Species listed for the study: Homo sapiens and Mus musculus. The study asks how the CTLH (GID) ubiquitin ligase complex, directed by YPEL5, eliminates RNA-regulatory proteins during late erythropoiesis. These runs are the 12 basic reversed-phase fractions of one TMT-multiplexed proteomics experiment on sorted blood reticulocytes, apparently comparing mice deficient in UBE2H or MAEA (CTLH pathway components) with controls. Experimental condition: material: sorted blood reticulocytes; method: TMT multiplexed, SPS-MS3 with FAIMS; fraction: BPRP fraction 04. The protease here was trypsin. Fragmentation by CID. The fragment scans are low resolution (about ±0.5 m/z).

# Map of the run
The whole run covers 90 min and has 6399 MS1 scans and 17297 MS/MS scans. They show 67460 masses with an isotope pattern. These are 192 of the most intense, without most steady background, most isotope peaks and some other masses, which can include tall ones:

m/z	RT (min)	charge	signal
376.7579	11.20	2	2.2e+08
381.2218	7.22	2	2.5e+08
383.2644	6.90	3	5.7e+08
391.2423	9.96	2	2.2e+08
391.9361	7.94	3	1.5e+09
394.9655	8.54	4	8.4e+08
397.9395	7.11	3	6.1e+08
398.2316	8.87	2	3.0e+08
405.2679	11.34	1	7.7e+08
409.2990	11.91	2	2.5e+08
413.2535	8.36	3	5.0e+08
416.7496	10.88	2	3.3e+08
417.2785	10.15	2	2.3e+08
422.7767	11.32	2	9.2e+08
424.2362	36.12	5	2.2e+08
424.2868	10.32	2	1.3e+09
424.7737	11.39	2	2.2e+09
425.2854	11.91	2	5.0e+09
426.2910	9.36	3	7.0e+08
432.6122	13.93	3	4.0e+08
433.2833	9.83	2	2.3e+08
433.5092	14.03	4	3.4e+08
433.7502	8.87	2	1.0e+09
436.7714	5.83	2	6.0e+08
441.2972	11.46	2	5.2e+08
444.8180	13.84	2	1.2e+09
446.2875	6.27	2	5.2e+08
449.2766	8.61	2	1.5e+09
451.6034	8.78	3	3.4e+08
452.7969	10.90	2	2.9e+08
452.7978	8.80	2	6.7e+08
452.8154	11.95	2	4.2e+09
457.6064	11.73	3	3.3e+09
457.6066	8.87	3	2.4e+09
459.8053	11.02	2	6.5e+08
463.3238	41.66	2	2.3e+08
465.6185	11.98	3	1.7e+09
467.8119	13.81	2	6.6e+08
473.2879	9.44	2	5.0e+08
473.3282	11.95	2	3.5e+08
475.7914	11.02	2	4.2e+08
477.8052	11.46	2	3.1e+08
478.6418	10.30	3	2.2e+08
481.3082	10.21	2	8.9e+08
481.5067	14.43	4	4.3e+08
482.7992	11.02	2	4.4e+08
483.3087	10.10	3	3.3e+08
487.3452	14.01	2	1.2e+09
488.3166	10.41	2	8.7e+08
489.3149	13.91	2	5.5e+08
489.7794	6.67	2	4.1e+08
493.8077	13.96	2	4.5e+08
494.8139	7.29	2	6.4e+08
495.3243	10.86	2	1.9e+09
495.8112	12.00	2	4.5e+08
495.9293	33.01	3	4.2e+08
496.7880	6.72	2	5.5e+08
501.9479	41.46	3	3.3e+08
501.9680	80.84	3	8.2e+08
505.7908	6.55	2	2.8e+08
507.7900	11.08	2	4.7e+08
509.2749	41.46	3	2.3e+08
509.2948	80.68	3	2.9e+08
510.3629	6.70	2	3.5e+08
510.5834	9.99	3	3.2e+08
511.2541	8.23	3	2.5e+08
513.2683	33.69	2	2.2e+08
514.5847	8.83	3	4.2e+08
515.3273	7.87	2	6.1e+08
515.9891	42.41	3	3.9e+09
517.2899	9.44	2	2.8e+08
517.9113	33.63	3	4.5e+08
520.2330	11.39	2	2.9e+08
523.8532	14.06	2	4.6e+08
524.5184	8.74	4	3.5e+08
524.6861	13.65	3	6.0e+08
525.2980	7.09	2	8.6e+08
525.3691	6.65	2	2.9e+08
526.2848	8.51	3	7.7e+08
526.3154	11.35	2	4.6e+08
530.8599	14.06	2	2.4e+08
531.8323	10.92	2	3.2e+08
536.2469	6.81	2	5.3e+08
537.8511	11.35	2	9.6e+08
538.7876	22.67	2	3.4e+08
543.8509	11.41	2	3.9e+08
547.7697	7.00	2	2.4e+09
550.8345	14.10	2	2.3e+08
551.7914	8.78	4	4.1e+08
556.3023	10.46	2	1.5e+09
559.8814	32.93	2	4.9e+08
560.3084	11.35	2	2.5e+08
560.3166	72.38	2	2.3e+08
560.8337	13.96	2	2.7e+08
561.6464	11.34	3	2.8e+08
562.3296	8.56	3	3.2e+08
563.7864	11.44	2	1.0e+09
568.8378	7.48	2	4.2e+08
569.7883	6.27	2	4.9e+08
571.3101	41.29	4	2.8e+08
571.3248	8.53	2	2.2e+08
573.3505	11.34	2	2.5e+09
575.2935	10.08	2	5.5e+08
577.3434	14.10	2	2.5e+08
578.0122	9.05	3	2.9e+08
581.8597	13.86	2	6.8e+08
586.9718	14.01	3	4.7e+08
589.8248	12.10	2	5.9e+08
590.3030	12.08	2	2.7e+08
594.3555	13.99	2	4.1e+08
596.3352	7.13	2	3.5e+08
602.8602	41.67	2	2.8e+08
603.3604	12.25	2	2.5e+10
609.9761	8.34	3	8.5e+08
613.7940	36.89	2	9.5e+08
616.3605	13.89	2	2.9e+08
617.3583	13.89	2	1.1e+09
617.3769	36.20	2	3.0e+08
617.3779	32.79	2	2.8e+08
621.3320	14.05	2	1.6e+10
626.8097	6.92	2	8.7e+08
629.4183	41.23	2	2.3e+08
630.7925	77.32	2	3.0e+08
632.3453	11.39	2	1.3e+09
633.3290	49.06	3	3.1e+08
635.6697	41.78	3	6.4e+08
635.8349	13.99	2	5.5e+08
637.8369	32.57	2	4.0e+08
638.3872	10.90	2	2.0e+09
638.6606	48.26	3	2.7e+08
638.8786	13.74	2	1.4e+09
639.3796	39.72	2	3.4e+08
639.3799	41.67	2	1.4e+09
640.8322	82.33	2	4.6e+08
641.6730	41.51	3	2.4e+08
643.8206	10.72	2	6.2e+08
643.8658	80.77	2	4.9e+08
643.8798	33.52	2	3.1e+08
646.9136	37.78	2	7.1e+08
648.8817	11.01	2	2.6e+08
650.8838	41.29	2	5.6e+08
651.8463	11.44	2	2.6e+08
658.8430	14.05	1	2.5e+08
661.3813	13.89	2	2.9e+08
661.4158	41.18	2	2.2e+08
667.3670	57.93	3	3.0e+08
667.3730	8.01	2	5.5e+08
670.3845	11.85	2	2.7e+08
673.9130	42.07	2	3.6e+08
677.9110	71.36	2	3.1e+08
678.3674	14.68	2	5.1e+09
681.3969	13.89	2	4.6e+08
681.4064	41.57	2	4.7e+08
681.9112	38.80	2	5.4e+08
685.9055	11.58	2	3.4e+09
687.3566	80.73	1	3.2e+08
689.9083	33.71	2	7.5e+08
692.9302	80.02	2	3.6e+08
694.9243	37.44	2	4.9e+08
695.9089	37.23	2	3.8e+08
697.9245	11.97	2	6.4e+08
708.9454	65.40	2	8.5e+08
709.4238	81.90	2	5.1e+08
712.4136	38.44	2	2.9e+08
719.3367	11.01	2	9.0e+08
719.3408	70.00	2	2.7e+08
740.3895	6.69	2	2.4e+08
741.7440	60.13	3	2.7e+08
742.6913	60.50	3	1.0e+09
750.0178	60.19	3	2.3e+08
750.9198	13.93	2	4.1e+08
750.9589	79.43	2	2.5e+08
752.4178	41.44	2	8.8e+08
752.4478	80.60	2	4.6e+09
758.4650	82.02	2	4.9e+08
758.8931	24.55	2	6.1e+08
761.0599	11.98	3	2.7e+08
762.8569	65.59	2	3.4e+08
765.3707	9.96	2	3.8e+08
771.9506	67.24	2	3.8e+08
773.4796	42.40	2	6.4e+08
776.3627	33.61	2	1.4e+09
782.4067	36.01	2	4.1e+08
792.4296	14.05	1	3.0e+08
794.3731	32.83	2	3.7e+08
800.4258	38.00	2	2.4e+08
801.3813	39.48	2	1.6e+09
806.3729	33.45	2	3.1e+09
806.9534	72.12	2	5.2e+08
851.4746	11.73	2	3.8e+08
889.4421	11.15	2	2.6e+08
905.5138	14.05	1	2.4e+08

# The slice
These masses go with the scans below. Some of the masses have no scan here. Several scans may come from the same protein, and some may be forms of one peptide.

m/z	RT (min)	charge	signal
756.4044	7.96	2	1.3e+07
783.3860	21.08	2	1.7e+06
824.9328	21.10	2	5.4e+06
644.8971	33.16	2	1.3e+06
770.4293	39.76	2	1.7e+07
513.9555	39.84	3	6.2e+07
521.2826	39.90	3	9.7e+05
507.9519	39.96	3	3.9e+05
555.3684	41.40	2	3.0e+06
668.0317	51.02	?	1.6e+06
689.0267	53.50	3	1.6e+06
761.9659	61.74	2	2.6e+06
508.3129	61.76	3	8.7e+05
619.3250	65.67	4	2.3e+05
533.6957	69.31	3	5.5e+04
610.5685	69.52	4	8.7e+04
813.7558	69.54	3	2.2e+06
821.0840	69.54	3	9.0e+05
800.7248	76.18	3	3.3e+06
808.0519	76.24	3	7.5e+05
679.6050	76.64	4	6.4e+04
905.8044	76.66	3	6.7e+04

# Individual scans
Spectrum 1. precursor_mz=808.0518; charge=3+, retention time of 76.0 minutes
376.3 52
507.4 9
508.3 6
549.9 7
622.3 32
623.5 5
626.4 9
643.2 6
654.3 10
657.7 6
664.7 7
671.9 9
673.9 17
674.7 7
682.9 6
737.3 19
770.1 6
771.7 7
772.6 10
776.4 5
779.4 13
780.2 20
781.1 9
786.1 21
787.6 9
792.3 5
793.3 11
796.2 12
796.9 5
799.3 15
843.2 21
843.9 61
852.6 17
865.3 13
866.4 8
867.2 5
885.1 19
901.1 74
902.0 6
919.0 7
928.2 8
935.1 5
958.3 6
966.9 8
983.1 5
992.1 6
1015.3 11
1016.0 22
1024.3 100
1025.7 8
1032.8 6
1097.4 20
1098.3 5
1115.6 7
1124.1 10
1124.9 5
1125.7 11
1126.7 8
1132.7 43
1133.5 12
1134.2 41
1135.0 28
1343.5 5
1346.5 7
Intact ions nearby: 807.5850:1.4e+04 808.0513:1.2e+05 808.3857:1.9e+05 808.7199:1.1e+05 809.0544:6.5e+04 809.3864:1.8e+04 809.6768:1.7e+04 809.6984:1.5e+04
Candidates, best first:
- [TMT6plex]-YNFPNPNPFVEDDMDK[TMT6plex] + a sodium ion in place of a proton (+21.982 Da) (site open) 0.90
Source protein: Eukaryotic translation initiation factor 3 subunit D (Eif3d, O70194)
Peaks accounted for:
1024.3 → b15++
901.1 → b13++
376.3 → y1
622.3 → y3
1016.0 → y15++
843.2 → b12++
786.1 → b11++
737.3 → y4
885.1 → y13++
852.6 → y5
673.9 → y9++
779.4 → y11++
865.3 → b5
654.3 → b3
507.4 → b2
626.4 → a3
966.9 → b14++
866.4 → b5 13C
664.7 → y9-H2O++
1346.5 → y9
623.5 → y3 13C

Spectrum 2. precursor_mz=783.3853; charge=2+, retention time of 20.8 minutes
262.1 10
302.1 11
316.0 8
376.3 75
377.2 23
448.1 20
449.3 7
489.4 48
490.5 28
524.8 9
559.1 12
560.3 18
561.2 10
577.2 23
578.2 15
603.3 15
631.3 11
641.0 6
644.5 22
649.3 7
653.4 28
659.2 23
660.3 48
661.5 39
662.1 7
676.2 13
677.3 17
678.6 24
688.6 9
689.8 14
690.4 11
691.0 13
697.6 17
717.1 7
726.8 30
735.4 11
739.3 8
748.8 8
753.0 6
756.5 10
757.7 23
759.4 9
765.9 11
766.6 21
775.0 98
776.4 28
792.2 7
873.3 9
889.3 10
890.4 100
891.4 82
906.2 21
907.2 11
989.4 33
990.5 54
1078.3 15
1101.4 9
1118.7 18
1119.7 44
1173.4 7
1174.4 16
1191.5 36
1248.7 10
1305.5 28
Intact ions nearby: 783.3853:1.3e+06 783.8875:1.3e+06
Candidates, best first:
- NFGEEVDDGNLK[TMT6plex] 0.99
Source protein: Polyadenylate-binding protein (Pabpc4, Q6PHQ9)
Peaks accounted for:
890.4 → y6
376.3 → y1
489.4 → y2
660.3 → y4
989.4 → y7
726.8 → y11++
577.2 → b5
377.2 → y1 13C
659.2 → b6-NH3
906.2 → b8
448.1 → b4
560.3 → b5-NH3 or y8++
1118.7 → y8
603.3 → y3
676.2 → b6
559.1 → b5-H2O
907.2 → b8 13C
302.1 → b3-NH3
889.3 → b8-NH3
262.1 → b2
873.3 → y6-NH3
1101.4 → y8-NH3
1173.4 → b11-NH3
717.1 → y11-H2O++

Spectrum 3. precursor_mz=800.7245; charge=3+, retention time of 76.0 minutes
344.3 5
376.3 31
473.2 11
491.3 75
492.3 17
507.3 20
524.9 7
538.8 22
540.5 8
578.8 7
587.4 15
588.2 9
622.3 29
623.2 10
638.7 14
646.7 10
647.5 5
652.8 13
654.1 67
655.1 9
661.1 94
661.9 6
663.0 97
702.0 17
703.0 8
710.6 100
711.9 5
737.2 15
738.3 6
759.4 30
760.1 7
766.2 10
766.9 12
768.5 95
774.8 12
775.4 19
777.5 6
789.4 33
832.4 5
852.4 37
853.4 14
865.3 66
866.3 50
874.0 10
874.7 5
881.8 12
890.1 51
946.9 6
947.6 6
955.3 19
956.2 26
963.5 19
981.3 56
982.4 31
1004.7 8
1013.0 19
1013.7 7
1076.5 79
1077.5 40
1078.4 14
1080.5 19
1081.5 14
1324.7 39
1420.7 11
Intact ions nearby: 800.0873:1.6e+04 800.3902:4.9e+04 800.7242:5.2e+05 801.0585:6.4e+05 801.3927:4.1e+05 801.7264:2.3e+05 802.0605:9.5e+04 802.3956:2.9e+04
Against scan 1, the neutral mass is about 21.98 Da lighter. Shared peaks include that scan's b2, b5, y1, y3, y4 and y5. Shifted by that mass, divided by the ion's charge: scan 1's b11++ to 774.8, b12++ to 832.4, b13++ to 890.1, b15++ to 1013.0, y9 to 1324.7.
Candidates, best first:
- [TMT6plex]-YNFPNPNPFVEDDMDK[TMT6plex] 0.99
Source protein: Eukaryotic translation initiation factor 3 subunit D (Eif3d, O70194)
Peaks accounted for:
710.6 → b10++
663.0 → y9++
768.5 → y11++
661.1 → b9++
1076.5 → b7
491.3 → y2
865.3 → b5
981.3 → y6
890.1 → b13++
1077.5 → b7 13C
1324.7 → y9
852.4 → y5
982.4 → y6 13C
376.3 → y1
622.3 → y3
538.8 → b7++
507.3 → b2
1080.5 → y7
1013.0 → b15++
955.3 → b14++
492.3 → y2 13C
737.2 → y4
587.4 → b8++
853.4 → y5 13C
1081.5 → y7 13C
774.8 → b11++
473.2 → y2-H2O
874.0 → y13++
623.2 → y3 13C
1004.7 → y15++
947.6 → y14++
738.3 → y4 13C
832.4 → b12++

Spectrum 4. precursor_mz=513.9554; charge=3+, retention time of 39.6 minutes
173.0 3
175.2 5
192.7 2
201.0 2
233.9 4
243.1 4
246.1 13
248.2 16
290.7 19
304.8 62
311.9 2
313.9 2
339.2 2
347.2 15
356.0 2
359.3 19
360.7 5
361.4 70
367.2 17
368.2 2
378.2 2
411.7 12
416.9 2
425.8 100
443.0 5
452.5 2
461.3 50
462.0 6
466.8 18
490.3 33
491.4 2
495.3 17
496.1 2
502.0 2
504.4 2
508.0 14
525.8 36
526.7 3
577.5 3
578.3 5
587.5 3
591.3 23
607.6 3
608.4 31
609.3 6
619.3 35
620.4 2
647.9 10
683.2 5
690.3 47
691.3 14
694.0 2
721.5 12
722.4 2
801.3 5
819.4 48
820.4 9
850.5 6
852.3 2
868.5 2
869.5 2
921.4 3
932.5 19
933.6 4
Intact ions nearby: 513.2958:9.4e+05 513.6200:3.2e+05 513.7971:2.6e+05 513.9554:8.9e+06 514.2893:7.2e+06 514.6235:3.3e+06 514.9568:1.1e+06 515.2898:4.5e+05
Candidates, best first:
- [TMT6plex]-HQLLEAEMLAR 0.99
Source protein: Spectrin alpha chain, erythrocytic 1 (Spta1, P08032)
Peaks accounted for:
425.8 → b5++
361.4 → b4++
304.8 → b3++
461.3 → b6++
819.4 → y7
690.3 → y6
525.8 → b7++
619.3 → y5
490.3 → y4
608.4 → b3
591.3 → b8++ or b3-NH3
359.3 → y3
932.5 → y8
466.8 → y8++
495.3 → b2
367.2 → b1
248.2 → b2++
508.0 → p-H2O+++
691.3 → y6 13C
246.1 → y2
721.5 → b4
647.9 → b9++
820.4 → y7 13C
850.5 → b5
609.3 → b3 13C
578.3 → y10-H2O++
175.2 → y1
933.6 → y8 13C
587.5 → y10++
921.4 → b6
620.4 → y5 13C
722.4 → b4 13C
496.1 → b2 13C
491.4 → y4 13C
368.2 → b1 13C

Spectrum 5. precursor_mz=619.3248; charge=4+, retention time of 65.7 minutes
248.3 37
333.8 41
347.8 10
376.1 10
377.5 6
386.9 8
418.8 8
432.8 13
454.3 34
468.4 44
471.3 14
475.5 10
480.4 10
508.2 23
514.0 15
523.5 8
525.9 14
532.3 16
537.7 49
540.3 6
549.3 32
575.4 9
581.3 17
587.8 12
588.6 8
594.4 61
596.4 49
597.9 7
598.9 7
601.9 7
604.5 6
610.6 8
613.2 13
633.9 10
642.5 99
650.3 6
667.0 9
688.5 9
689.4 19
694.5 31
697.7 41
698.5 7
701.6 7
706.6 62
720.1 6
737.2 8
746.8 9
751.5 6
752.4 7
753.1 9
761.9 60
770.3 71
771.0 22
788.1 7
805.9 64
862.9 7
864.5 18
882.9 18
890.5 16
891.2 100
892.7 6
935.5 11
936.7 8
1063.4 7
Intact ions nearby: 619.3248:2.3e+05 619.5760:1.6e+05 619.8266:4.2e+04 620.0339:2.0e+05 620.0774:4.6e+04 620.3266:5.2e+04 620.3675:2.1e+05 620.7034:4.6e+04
Candidates, best first:
- [TMT6plex]-YSTIGLAQQWDQLHQLGMR 0.99
Source protein: Spectrin alpha chain, erythrocytic 1 (Spta1, P08032)
Peaks accounted for:
891.2 → y15++
642.5 → y10++
770.3 → y12++
805.9 → y13++
706.6 → y11++
594.4 → y15+++
596.4 → b9++
537.7 → y13+++
549.3 → y9++
694.5 → b4
689.4 → b10++
864.5 → b6
581.3 → b3
514.0 → y12+++
471.3 → y11+++
935.5 → b7
480.4 → b2
575.4 → y14+++
746.8 → b11++
936.7 → b7 13C
1063.4 → b8
751.5 → b5
540.3 → y9-H2O++
604.5 → y5

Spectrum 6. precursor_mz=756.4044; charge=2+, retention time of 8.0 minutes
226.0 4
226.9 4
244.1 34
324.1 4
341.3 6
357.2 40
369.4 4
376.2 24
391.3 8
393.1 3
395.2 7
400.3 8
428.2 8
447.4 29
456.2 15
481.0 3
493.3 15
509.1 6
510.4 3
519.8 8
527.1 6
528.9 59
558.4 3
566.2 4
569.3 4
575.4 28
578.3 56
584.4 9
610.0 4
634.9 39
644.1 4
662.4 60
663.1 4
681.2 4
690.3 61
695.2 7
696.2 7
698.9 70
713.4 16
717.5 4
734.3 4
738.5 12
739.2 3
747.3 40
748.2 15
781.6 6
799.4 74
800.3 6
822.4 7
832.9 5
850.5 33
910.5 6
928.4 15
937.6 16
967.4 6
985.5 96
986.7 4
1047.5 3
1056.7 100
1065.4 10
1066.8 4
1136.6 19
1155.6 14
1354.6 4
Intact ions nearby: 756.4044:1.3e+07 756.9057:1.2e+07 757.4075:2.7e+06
Candidates, best first:
- DQLVAGEHSQAK[TMT6plex] 0.99
Source protein: Spectrin alpha chain, erythrocytic 1 (Spta1, P08032)
Peaks accounted for:
1056.7 → y8
985.5 → y7
799.4 → y5
698.9 → y11++
662.4 → y4
528.9 → y8++
578.3 → y9++
357.2 → b3
747.3 → p-H2O++
634.9 → y10++
244.1 → b2
850.5 → b8
447.4 → y2
575.4 → y3
376.2 → y1
1136.6 → b11
937.6 → b9
713.4 → b7
928.4 → y6
493.3 → y7++
456.2 → b4
1155.6 → y9
1065.4 → b10
584.4 → b6
519.8 → y8-H2O++
428.2 → a4
822.4 → a8
800.3 → y5 13C
910.5 → y6-H2O
986.7 → y7 13C
226.9 → b2-NH3
566.2 → b6-H2O
226.0 → b2-H2O
1047.5 → b10-H2O
558.4 → y3-NH3

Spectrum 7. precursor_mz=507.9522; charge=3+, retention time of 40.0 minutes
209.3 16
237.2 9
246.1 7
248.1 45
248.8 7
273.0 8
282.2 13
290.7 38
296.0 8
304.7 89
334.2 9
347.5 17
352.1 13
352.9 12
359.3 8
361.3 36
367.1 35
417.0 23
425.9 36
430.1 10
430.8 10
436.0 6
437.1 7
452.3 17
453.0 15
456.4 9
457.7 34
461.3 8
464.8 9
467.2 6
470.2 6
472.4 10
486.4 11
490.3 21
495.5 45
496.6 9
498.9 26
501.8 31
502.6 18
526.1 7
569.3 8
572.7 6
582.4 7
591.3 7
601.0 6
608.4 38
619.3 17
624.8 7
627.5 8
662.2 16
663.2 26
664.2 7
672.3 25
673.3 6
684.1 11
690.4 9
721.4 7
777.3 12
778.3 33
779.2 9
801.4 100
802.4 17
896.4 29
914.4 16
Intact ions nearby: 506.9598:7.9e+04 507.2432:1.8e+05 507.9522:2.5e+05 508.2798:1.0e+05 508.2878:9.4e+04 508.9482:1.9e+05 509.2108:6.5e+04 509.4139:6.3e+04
Compared with scan 4, this peptide measures about 18.01 Da lighter. The peaks in common include that scan's b3++, b4, b4++, y2, y3, y4, y5 and y6. Shifted by that mass, divided by the ion's charge: that scan's b5++ to 417.0, b6++ to 452.3, y7 to 801.4, y8 to 914.4, y8++ to 457.7.
Candidates, best first:
- [TMT6plex]-HQLLE[Dehydrated]AEMLAR 0.85
Source protein: Spectrin alpha chain, erythrocytic 1 (Spta1, P08032)
Peaks accounted for:
801.4 → y7
304.7 → b3++
248.1 → b2++
495.5 → b2
608.4 → b3
361.3 → b4++
367.1 → b1
457.7 → y8++
417.0 → b5++
490.3 → y4
619.3 → y5
802.4 → y7 13C
452.3 → b6++
914.4 → y8
496.6 → b2 13C
690.4 → y6
359.3 → y3
582.4 → b8++
591.3 → b3-NH3
246.1 → y2
721.4 → b4
467.2 → a2

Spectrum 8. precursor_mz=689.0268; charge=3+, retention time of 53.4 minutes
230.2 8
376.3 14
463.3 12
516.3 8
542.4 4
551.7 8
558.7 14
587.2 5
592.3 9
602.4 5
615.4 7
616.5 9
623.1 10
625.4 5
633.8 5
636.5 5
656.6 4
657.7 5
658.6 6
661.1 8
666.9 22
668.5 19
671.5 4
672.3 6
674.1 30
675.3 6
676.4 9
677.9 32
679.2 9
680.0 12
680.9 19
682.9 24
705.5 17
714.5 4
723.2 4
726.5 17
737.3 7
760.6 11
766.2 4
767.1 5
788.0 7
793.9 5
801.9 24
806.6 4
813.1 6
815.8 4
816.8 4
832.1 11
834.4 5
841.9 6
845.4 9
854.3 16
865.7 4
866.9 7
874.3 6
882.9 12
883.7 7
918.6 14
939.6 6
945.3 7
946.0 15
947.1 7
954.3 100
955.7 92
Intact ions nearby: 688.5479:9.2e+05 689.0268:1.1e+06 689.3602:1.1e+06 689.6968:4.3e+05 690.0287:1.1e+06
Candidates, best first: no peptide assigned

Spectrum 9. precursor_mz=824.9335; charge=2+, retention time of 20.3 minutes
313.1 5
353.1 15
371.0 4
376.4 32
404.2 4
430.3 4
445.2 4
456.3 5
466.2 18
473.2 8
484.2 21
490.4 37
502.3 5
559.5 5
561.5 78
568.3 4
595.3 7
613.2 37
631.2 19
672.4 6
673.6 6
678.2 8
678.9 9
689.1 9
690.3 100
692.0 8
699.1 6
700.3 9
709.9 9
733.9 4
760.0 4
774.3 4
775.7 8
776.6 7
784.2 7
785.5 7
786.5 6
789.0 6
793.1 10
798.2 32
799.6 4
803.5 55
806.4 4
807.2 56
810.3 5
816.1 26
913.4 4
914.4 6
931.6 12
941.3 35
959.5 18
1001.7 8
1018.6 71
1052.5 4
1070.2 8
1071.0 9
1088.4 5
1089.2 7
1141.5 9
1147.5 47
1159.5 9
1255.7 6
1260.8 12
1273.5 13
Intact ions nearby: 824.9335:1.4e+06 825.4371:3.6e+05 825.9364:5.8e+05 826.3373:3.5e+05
Candidates, best first:
- ETGTLESQLEANK[TMT6plex] 0.99
Source protein: Spectrin alpha chain, erythrocytic 1 (Spta1, P08032)
Peaks accounted for:
690.3 → y4
561.5 → y3
1018.6 → y7
803.5 → y5
1147.5 → y8
613.2 → b6-H2O
490.4 → y2
941.3 → b9-H2O
376.4 → y1
816.1 → p-H2O++
484.2 → b5-H2O
631.2 → b6 or y9++
959.5 → b9
466.2 → y6++
1273.5 → b12
931.6 → y6
1260.8 → y9
1141.5 → b11-H2O
700.3 → b7-H2O
709.9 → y11++
1159.5 → b11
473.2 → y2-NH3
785.5 → y5-H2O
1255.7 → b12-H2O
502.3 → b5
1088.4 → b10
913.4 → y6-H2O

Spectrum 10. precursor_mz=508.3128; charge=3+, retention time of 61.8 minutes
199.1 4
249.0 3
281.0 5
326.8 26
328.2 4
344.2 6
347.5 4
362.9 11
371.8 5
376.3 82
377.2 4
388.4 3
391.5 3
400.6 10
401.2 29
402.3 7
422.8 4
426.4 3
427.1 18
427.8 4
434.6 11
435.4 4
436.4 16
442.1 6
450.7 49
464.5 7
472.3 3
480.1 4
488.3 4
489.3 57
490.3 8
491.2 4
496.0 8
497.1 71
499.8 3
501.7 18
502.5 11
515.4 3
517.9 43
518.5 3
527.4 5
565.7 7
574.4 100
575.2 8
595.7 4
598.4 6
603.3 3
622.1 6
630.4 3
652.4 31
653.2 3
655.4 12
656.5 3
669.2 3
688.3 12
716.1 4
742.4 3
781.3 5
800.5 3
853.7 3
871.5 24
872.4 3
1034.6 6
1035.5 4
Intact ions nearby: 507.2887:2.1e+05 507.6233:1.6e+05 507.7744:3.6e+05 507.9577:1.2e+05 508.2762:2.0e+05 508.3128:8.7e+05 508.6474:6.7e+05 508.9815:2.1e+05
Candidates, best first:
- [TMT6plex]-ALLAGSEYLK[TMT6plex] 0.99
Source protein: Eukaryotic translation initiation factor 3 subunit D (Eif3d, O70194)
Peaks accounted for:
574.4 → b9++
376.3 → y1
489.3 → y2
517.9 → b8++
652.4 → y3
326.8 → y3++
871.5 → b7
427.1 → b7-H2O++
436.4 → b7++
655.4 → b5
434.6 → y5++
362.9 → b6-H2O++
490.3 → y2 13C
1034.6 → b8
598.4 → b4
371.8 → b6++
527.4 → b3
377.2 → y1 13C
328.2 → b5++
1035.5 → b8 13C
656.5 → b5 13C
742.4 → b6
872.4 → b7 13C
472.3 → y2-NH3

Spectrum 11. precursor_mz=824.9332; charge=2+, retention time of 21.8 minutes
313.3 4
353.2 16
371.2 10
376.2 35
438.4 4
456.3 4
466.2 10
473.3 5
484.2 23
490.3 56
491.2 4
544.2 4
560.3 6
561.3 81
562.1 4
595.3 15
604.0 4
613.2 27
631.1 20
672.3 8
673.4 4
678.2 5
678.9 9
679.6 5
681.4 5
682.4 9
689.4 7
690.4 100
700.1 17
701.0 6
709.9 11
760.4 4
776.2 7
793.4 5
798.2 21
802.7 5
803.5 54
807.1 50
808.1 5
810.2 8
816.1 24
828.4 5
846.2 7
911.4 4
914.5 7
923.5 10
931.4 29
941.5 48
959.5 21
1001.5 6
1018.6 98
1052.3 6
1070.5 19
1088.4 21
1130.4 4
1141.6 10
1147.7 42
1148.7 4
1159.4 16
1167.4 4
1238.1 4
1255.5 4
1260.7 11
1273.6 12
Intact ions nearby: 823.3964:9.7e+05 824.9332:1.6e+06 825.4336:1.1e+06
The same precursor as scan 9, but 2 min later. Shared peaks include that scan's y4, y5, y6, y6++, y7, y8, y9 and y11++.
Candidates, best first:
- ETGTLESQLEANK[TMT6plex] 0.99
Source protein: Spectrin alpha chain, erythrocytic 1 (Spta1, P08032)
Peaks accounted for:
690.4 → y4
1018.6 → y7
561.3 → y3
490.3 → y2
803.5 → y5
941.5 → b9-H2O
1147.7 → y8
376.2 → y1
931.4 → y6
613.2 → b6-H2O
816.1 → p-H2O++
484.2 → b5-H2O
959.5 → b9
1088.4 → b10
631.1 → b6 or y9++
1070.5 → b10-H2O
1159.4 → b11
1273.6 → b12
709.9 → y11++
1260.7 → y9
1141.6 → b11-H2O
371.2 → b4-H2O
466.2 → y6++
846.2 → b8
914.5 → y6-NH3
1001.5 → y7-NH3
473.3 → y2-NH3
681.4 → y10++
828.4 → b8-H2O
1148.7 → y8 13C
491.2 → y2 13C
1255.5 → b12-H2O
562.1 → y3 13C
760.4 → y12++

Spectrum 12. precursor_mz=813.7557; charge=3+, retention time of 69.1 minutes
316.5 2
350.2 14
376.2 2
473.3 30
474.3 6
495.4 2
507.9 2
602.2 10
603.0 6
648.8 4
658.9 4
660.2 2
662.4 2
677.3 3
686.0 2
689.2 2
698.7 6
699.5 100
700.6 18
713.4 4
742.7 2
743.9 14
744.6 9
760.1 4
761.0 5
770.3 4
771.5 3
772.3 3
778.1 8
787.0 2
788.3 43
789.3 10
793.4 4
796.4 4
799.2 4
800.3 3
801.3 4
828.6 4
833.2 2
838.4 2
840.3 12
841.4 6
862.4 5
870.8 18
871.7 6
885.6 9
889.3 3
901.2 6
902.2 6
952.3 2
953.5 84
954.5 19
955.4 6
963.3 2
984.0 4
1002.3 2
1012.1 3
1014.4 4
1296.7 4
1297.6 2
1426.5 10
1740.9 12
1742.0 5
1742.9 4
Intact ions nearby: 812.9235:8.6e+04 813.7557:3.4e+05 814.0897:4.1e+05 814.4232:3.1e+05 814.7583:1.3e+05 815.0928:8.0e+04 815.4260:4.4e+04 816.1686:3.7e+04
Candidates, best first:
- [TMT6plex]-GLNYYLPM[Oxidation]VEEGEPEPK[TMT6plex] 0.99
Source protein: Spectrin alpha chain, erythrocytic 1 (Spta1, P08032)
Peaks accounted for:
699.5 → y4
953.5 → b6
473.3 → y2
954.5 → b6 13C
700.6 → y4 13C
870.8 → b13++
350.2 → y4++
743.9 → y11++
1740.9 → b13
840.3 → b5
602.2 → y3
885.6 → y6
778.1 → b11++
474.3 → y2 13C
841.4 → b5 13C
1742.0 → b13 13C
648.8 → b9++
828.6 → y5
1296.7 → b9
984.0 → b15++
1014.4 → y7
713.4 → b10++
677.3 → b4
507.9 → y7++
1297.6 → b9 13C
963.3 → y14++
376.2 → y1

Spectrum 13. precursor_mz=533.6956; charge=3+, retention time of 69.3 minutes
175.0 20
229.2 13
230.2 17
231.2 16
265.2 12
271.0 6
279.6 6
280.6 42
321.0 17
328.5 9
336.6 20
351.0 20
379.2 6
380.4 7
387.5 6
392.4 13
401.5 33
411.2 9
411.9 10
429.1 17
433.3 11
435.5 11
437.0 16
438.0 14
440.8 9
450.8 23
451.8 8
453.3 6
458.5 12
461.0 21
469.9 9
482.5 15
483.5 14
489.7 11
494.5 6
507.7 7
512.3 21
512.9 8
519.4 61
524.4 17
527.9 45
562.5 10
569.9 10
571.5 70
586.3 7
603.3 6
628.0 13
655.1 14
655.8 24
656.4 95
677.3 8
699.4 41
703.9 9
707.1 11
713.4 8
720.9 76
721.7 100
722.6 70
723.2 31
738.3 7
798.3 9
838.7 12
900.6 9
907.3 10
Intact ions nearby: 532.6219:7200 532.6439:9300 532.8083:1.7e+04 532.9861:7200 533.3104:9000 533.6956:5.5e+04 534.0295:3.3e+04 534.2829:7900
Candidates, best first:
- [TMT6plex]-K[TMT6plex]LTVLQLGIR 0.99
Source protein: Serine/threonine-protein kinase VRK2 (Vrk2, Q8BN21)
Peaks accounted for:
656.4 → b8++
571.5 → b6++
527.9 → p-H2O+++
699.4 → y6
401.5 → b3++
450.8 → y8++ or b4++
351.0 → b2++
175.0 → y1
628.0 → b7++
562.5 → b6-H2O++
798.3 → y7
900.6 → b4
586.3 → y5
507.7 → b5++
271.0 → y2-NH3

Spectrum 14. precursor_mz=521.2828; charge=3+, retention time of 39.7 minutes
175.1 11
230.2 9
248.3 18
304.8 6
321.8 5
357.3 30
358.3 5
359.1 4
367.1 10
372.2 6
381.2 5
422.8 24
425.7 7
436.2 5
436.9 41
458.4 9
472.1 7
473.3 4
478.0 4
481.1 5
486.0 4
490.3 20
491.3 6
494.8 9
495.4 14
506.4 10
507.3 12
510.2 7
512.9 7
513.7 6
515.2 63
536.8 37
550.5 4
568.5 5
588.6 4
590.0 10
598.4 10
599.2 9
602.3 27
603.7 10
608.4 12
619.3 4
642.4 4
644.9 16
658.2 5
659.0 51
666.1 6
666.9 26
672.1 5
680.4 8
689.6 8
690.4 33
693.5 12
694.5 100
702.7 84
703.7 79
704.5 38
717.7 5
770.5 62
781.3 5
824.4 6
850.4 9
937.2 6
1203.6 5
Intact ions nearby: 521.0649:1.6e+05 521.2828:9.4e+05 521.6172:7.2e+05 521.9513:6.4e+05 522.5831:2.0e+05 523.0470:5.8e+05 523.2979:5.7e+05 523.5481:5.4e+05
Compared with scan 4, the neutral mass is about 21.98 Da heavier. Shared peaks include that scan's b2, b2++, b3, b3++, y1, y4, y5 and y6. Shifted by that mass, divided by the ion's charge: scan 4's b5++ to 436.9, b7++ to 536.8, b9++ to 659.0, y8++ to 478.0, y10++ to 598.4.
Candidates, best first:
- [TMT6plex]-HQLLEAEMLAR plus a sodium ion in place of a proton (+21.982 Da), site not determined 0.90
Source protein: Spectrin alpha chain, erythrocytic 1 (Spta1, P08032)
Peaks accounted for:
694.5 → b10++
515.2 → p-H2O+++
659.0 → b9++
436.9 → b5++
536.8 → b7++
690.4 → y6
602.3 → b8++ or y5-NH3
490.3 → y4
248.3 → b2++
495.4 → b2
693.5 → a4
608.4 → b3
175.1 → y1
598.4 → y10++
367.1 → b1
304.8 → b3++
491.3 → y4 13C
824.4 → y7-NH3
1203.6 → b8
478.0 → y8++
619.3 → y5

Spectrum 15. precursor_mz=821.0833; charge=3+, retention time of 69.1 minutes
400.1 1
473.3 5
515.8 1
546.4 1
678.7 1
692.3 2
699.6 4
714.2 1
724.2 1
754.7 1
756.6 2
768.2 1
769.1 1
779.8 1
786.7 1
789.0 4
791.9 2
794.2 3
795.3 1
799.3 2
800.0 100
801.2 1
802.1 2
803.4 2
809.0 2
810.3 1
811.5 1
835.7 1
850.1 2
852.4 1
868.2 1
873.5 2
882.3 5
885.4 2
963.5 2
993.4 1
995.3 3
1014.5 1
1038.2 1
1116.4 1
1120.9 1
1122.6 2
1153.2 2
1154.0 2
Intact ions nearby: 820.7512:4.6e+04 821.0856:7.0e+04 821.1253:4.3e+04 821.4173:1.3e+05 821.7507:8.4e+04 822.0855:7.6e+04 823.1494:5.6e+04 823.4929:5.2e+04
Candidates, best first: not identified

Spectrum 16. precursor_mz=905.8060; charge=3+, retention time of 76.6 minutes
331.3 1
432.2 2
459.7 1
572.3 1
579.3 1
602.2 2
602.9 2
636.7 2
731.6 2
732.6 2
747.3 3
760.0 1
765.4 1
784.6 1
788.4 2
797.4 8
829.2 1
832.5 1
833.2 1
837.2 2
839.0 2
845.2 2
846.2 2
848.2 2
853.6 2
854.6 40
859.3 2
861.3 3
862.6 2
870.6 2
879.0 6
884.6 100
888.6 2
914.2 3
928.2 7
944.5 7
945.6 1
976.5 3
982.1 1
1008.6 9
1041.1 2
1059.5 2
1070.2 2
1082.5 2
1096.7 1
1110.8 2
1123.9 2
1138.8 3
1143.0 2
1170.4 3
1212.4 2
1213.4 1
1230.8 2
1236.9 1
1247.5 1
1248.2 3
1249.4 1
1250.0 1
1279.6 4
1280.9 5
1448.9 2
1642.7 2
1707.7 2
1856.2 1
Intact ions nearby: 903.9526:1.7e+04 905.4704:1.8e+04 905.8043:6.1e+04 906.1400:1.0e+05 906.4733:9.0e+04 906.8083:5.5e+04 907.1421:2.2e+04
Candidates, best first:
- [TMT6plex]-SDWEVK[TMT6plex]EEMDFPQLM[Oxidation]K[TMT6plex] 0.99
Source protein: Eukaryotic translation initiation factor 3 subunit D (Eif3d, O70194)
Peaks accounted for:
854.6 → b10++
1008.6 → y6
797.4 → b9++
928.2 → b11++
861.3 → y5
1170.4 → b15++
1143.0 → y14++
602.2 → b6++
1707.7 → b10

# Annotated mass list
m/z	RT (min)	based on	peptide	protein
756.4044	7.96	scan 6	DQLVAGEHSQAK[TMT6plex]	Spta1
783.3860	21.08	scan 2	NFGEEVDDGNLK[TMT6plex]	Pabpc4
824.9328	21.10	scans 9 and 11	ETGTLESQLEANK[TMT6plex]	Spta1
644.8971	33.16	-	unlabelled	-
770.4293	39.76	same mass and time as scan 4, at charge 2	[TMT6plex]-HQLLEAEMLAR	Spta1
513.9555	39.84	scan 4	[TMT6plex]-HQLLEAEMLAR	Spta1
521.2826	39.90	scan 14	[TMT6plex]-HQLLEAEMLAR, carrying a sodium ion in place of a proton (+21.982 Da) at an undetermined site	Spta1
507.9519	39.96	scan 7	[TMT6plex]-HQLLE[Dehydrated]AEMLAR	Spta1
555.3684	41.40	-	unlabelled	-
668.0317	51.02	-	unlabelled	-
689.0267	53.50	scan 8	unlabelled	-
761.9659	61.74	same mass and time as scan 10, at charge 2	[TMT6plex]-ALLAGSEYLK[TMT6plex]	Eif3d
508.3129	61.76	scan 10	[TMT6plex]-ALLAGSEYLK[TMT6plex]	Eif3d
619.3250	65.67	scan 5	[TMT6plex]-YSTIGLAQQWDQLHQLGMR	Spta1
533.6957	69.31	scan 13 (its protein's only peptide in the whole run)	[TMT6plex]-K[TMT6plex]LTVLQLGIR	Vrk2 (rests on one peptide)
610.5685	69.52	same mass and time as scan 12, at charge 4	[TMT6plex]-GLNYYLPM[Oxidation]VEEGEPEPK[TMT6plex]	Spta1
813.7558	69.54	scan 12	[TMT6plex]-GLNYYLPM[Oxidation]VEEGEPEPK[TMT6plex]	Spta1
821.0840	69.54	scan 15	unlabelled	-
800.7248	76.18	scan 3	[TMT6plex]-YNFPNPNPFVEDDMDK[TMT6plex]	Eif3d
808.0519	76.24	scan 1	[TMT6plex]-YNFPNPNPFVEDDMDK[TMT6plex] + a sodium ion in place of a proton (+21.982 Da) (site open)	Eif3d
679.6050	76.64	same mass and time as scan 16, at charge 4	[TMT6plex]-SDWEVK[TMT6plex]EEMDFPQLM[Oxidation]K[TMT6plex]	Eif3d
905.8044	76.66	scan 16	[TMT6plex]-SDWEVK[TMT6plex]EEMDFPQLM[Oxidation]K[TMT6plex]	Eif3d

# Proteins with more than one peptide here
- Scans 1, 3, 10 and 16: 3 peptides of Eukaryotic translation initiation factor 3 subunit D (Eif3d, O70194). These scans cover residues 166-181, 335-350 and 439-448 of its 548 residues.
- Scans 4, 5, 6, 7, 9, 11, 12 and 14: 5 peptides of Spectrin alpha chain, erythrocytic 1 (Spta1, P08032). These scans cover residues 1647-1657, 1989-2000, 2184-2196, 2229-2247 and 2298-2314 of its 2415 residues.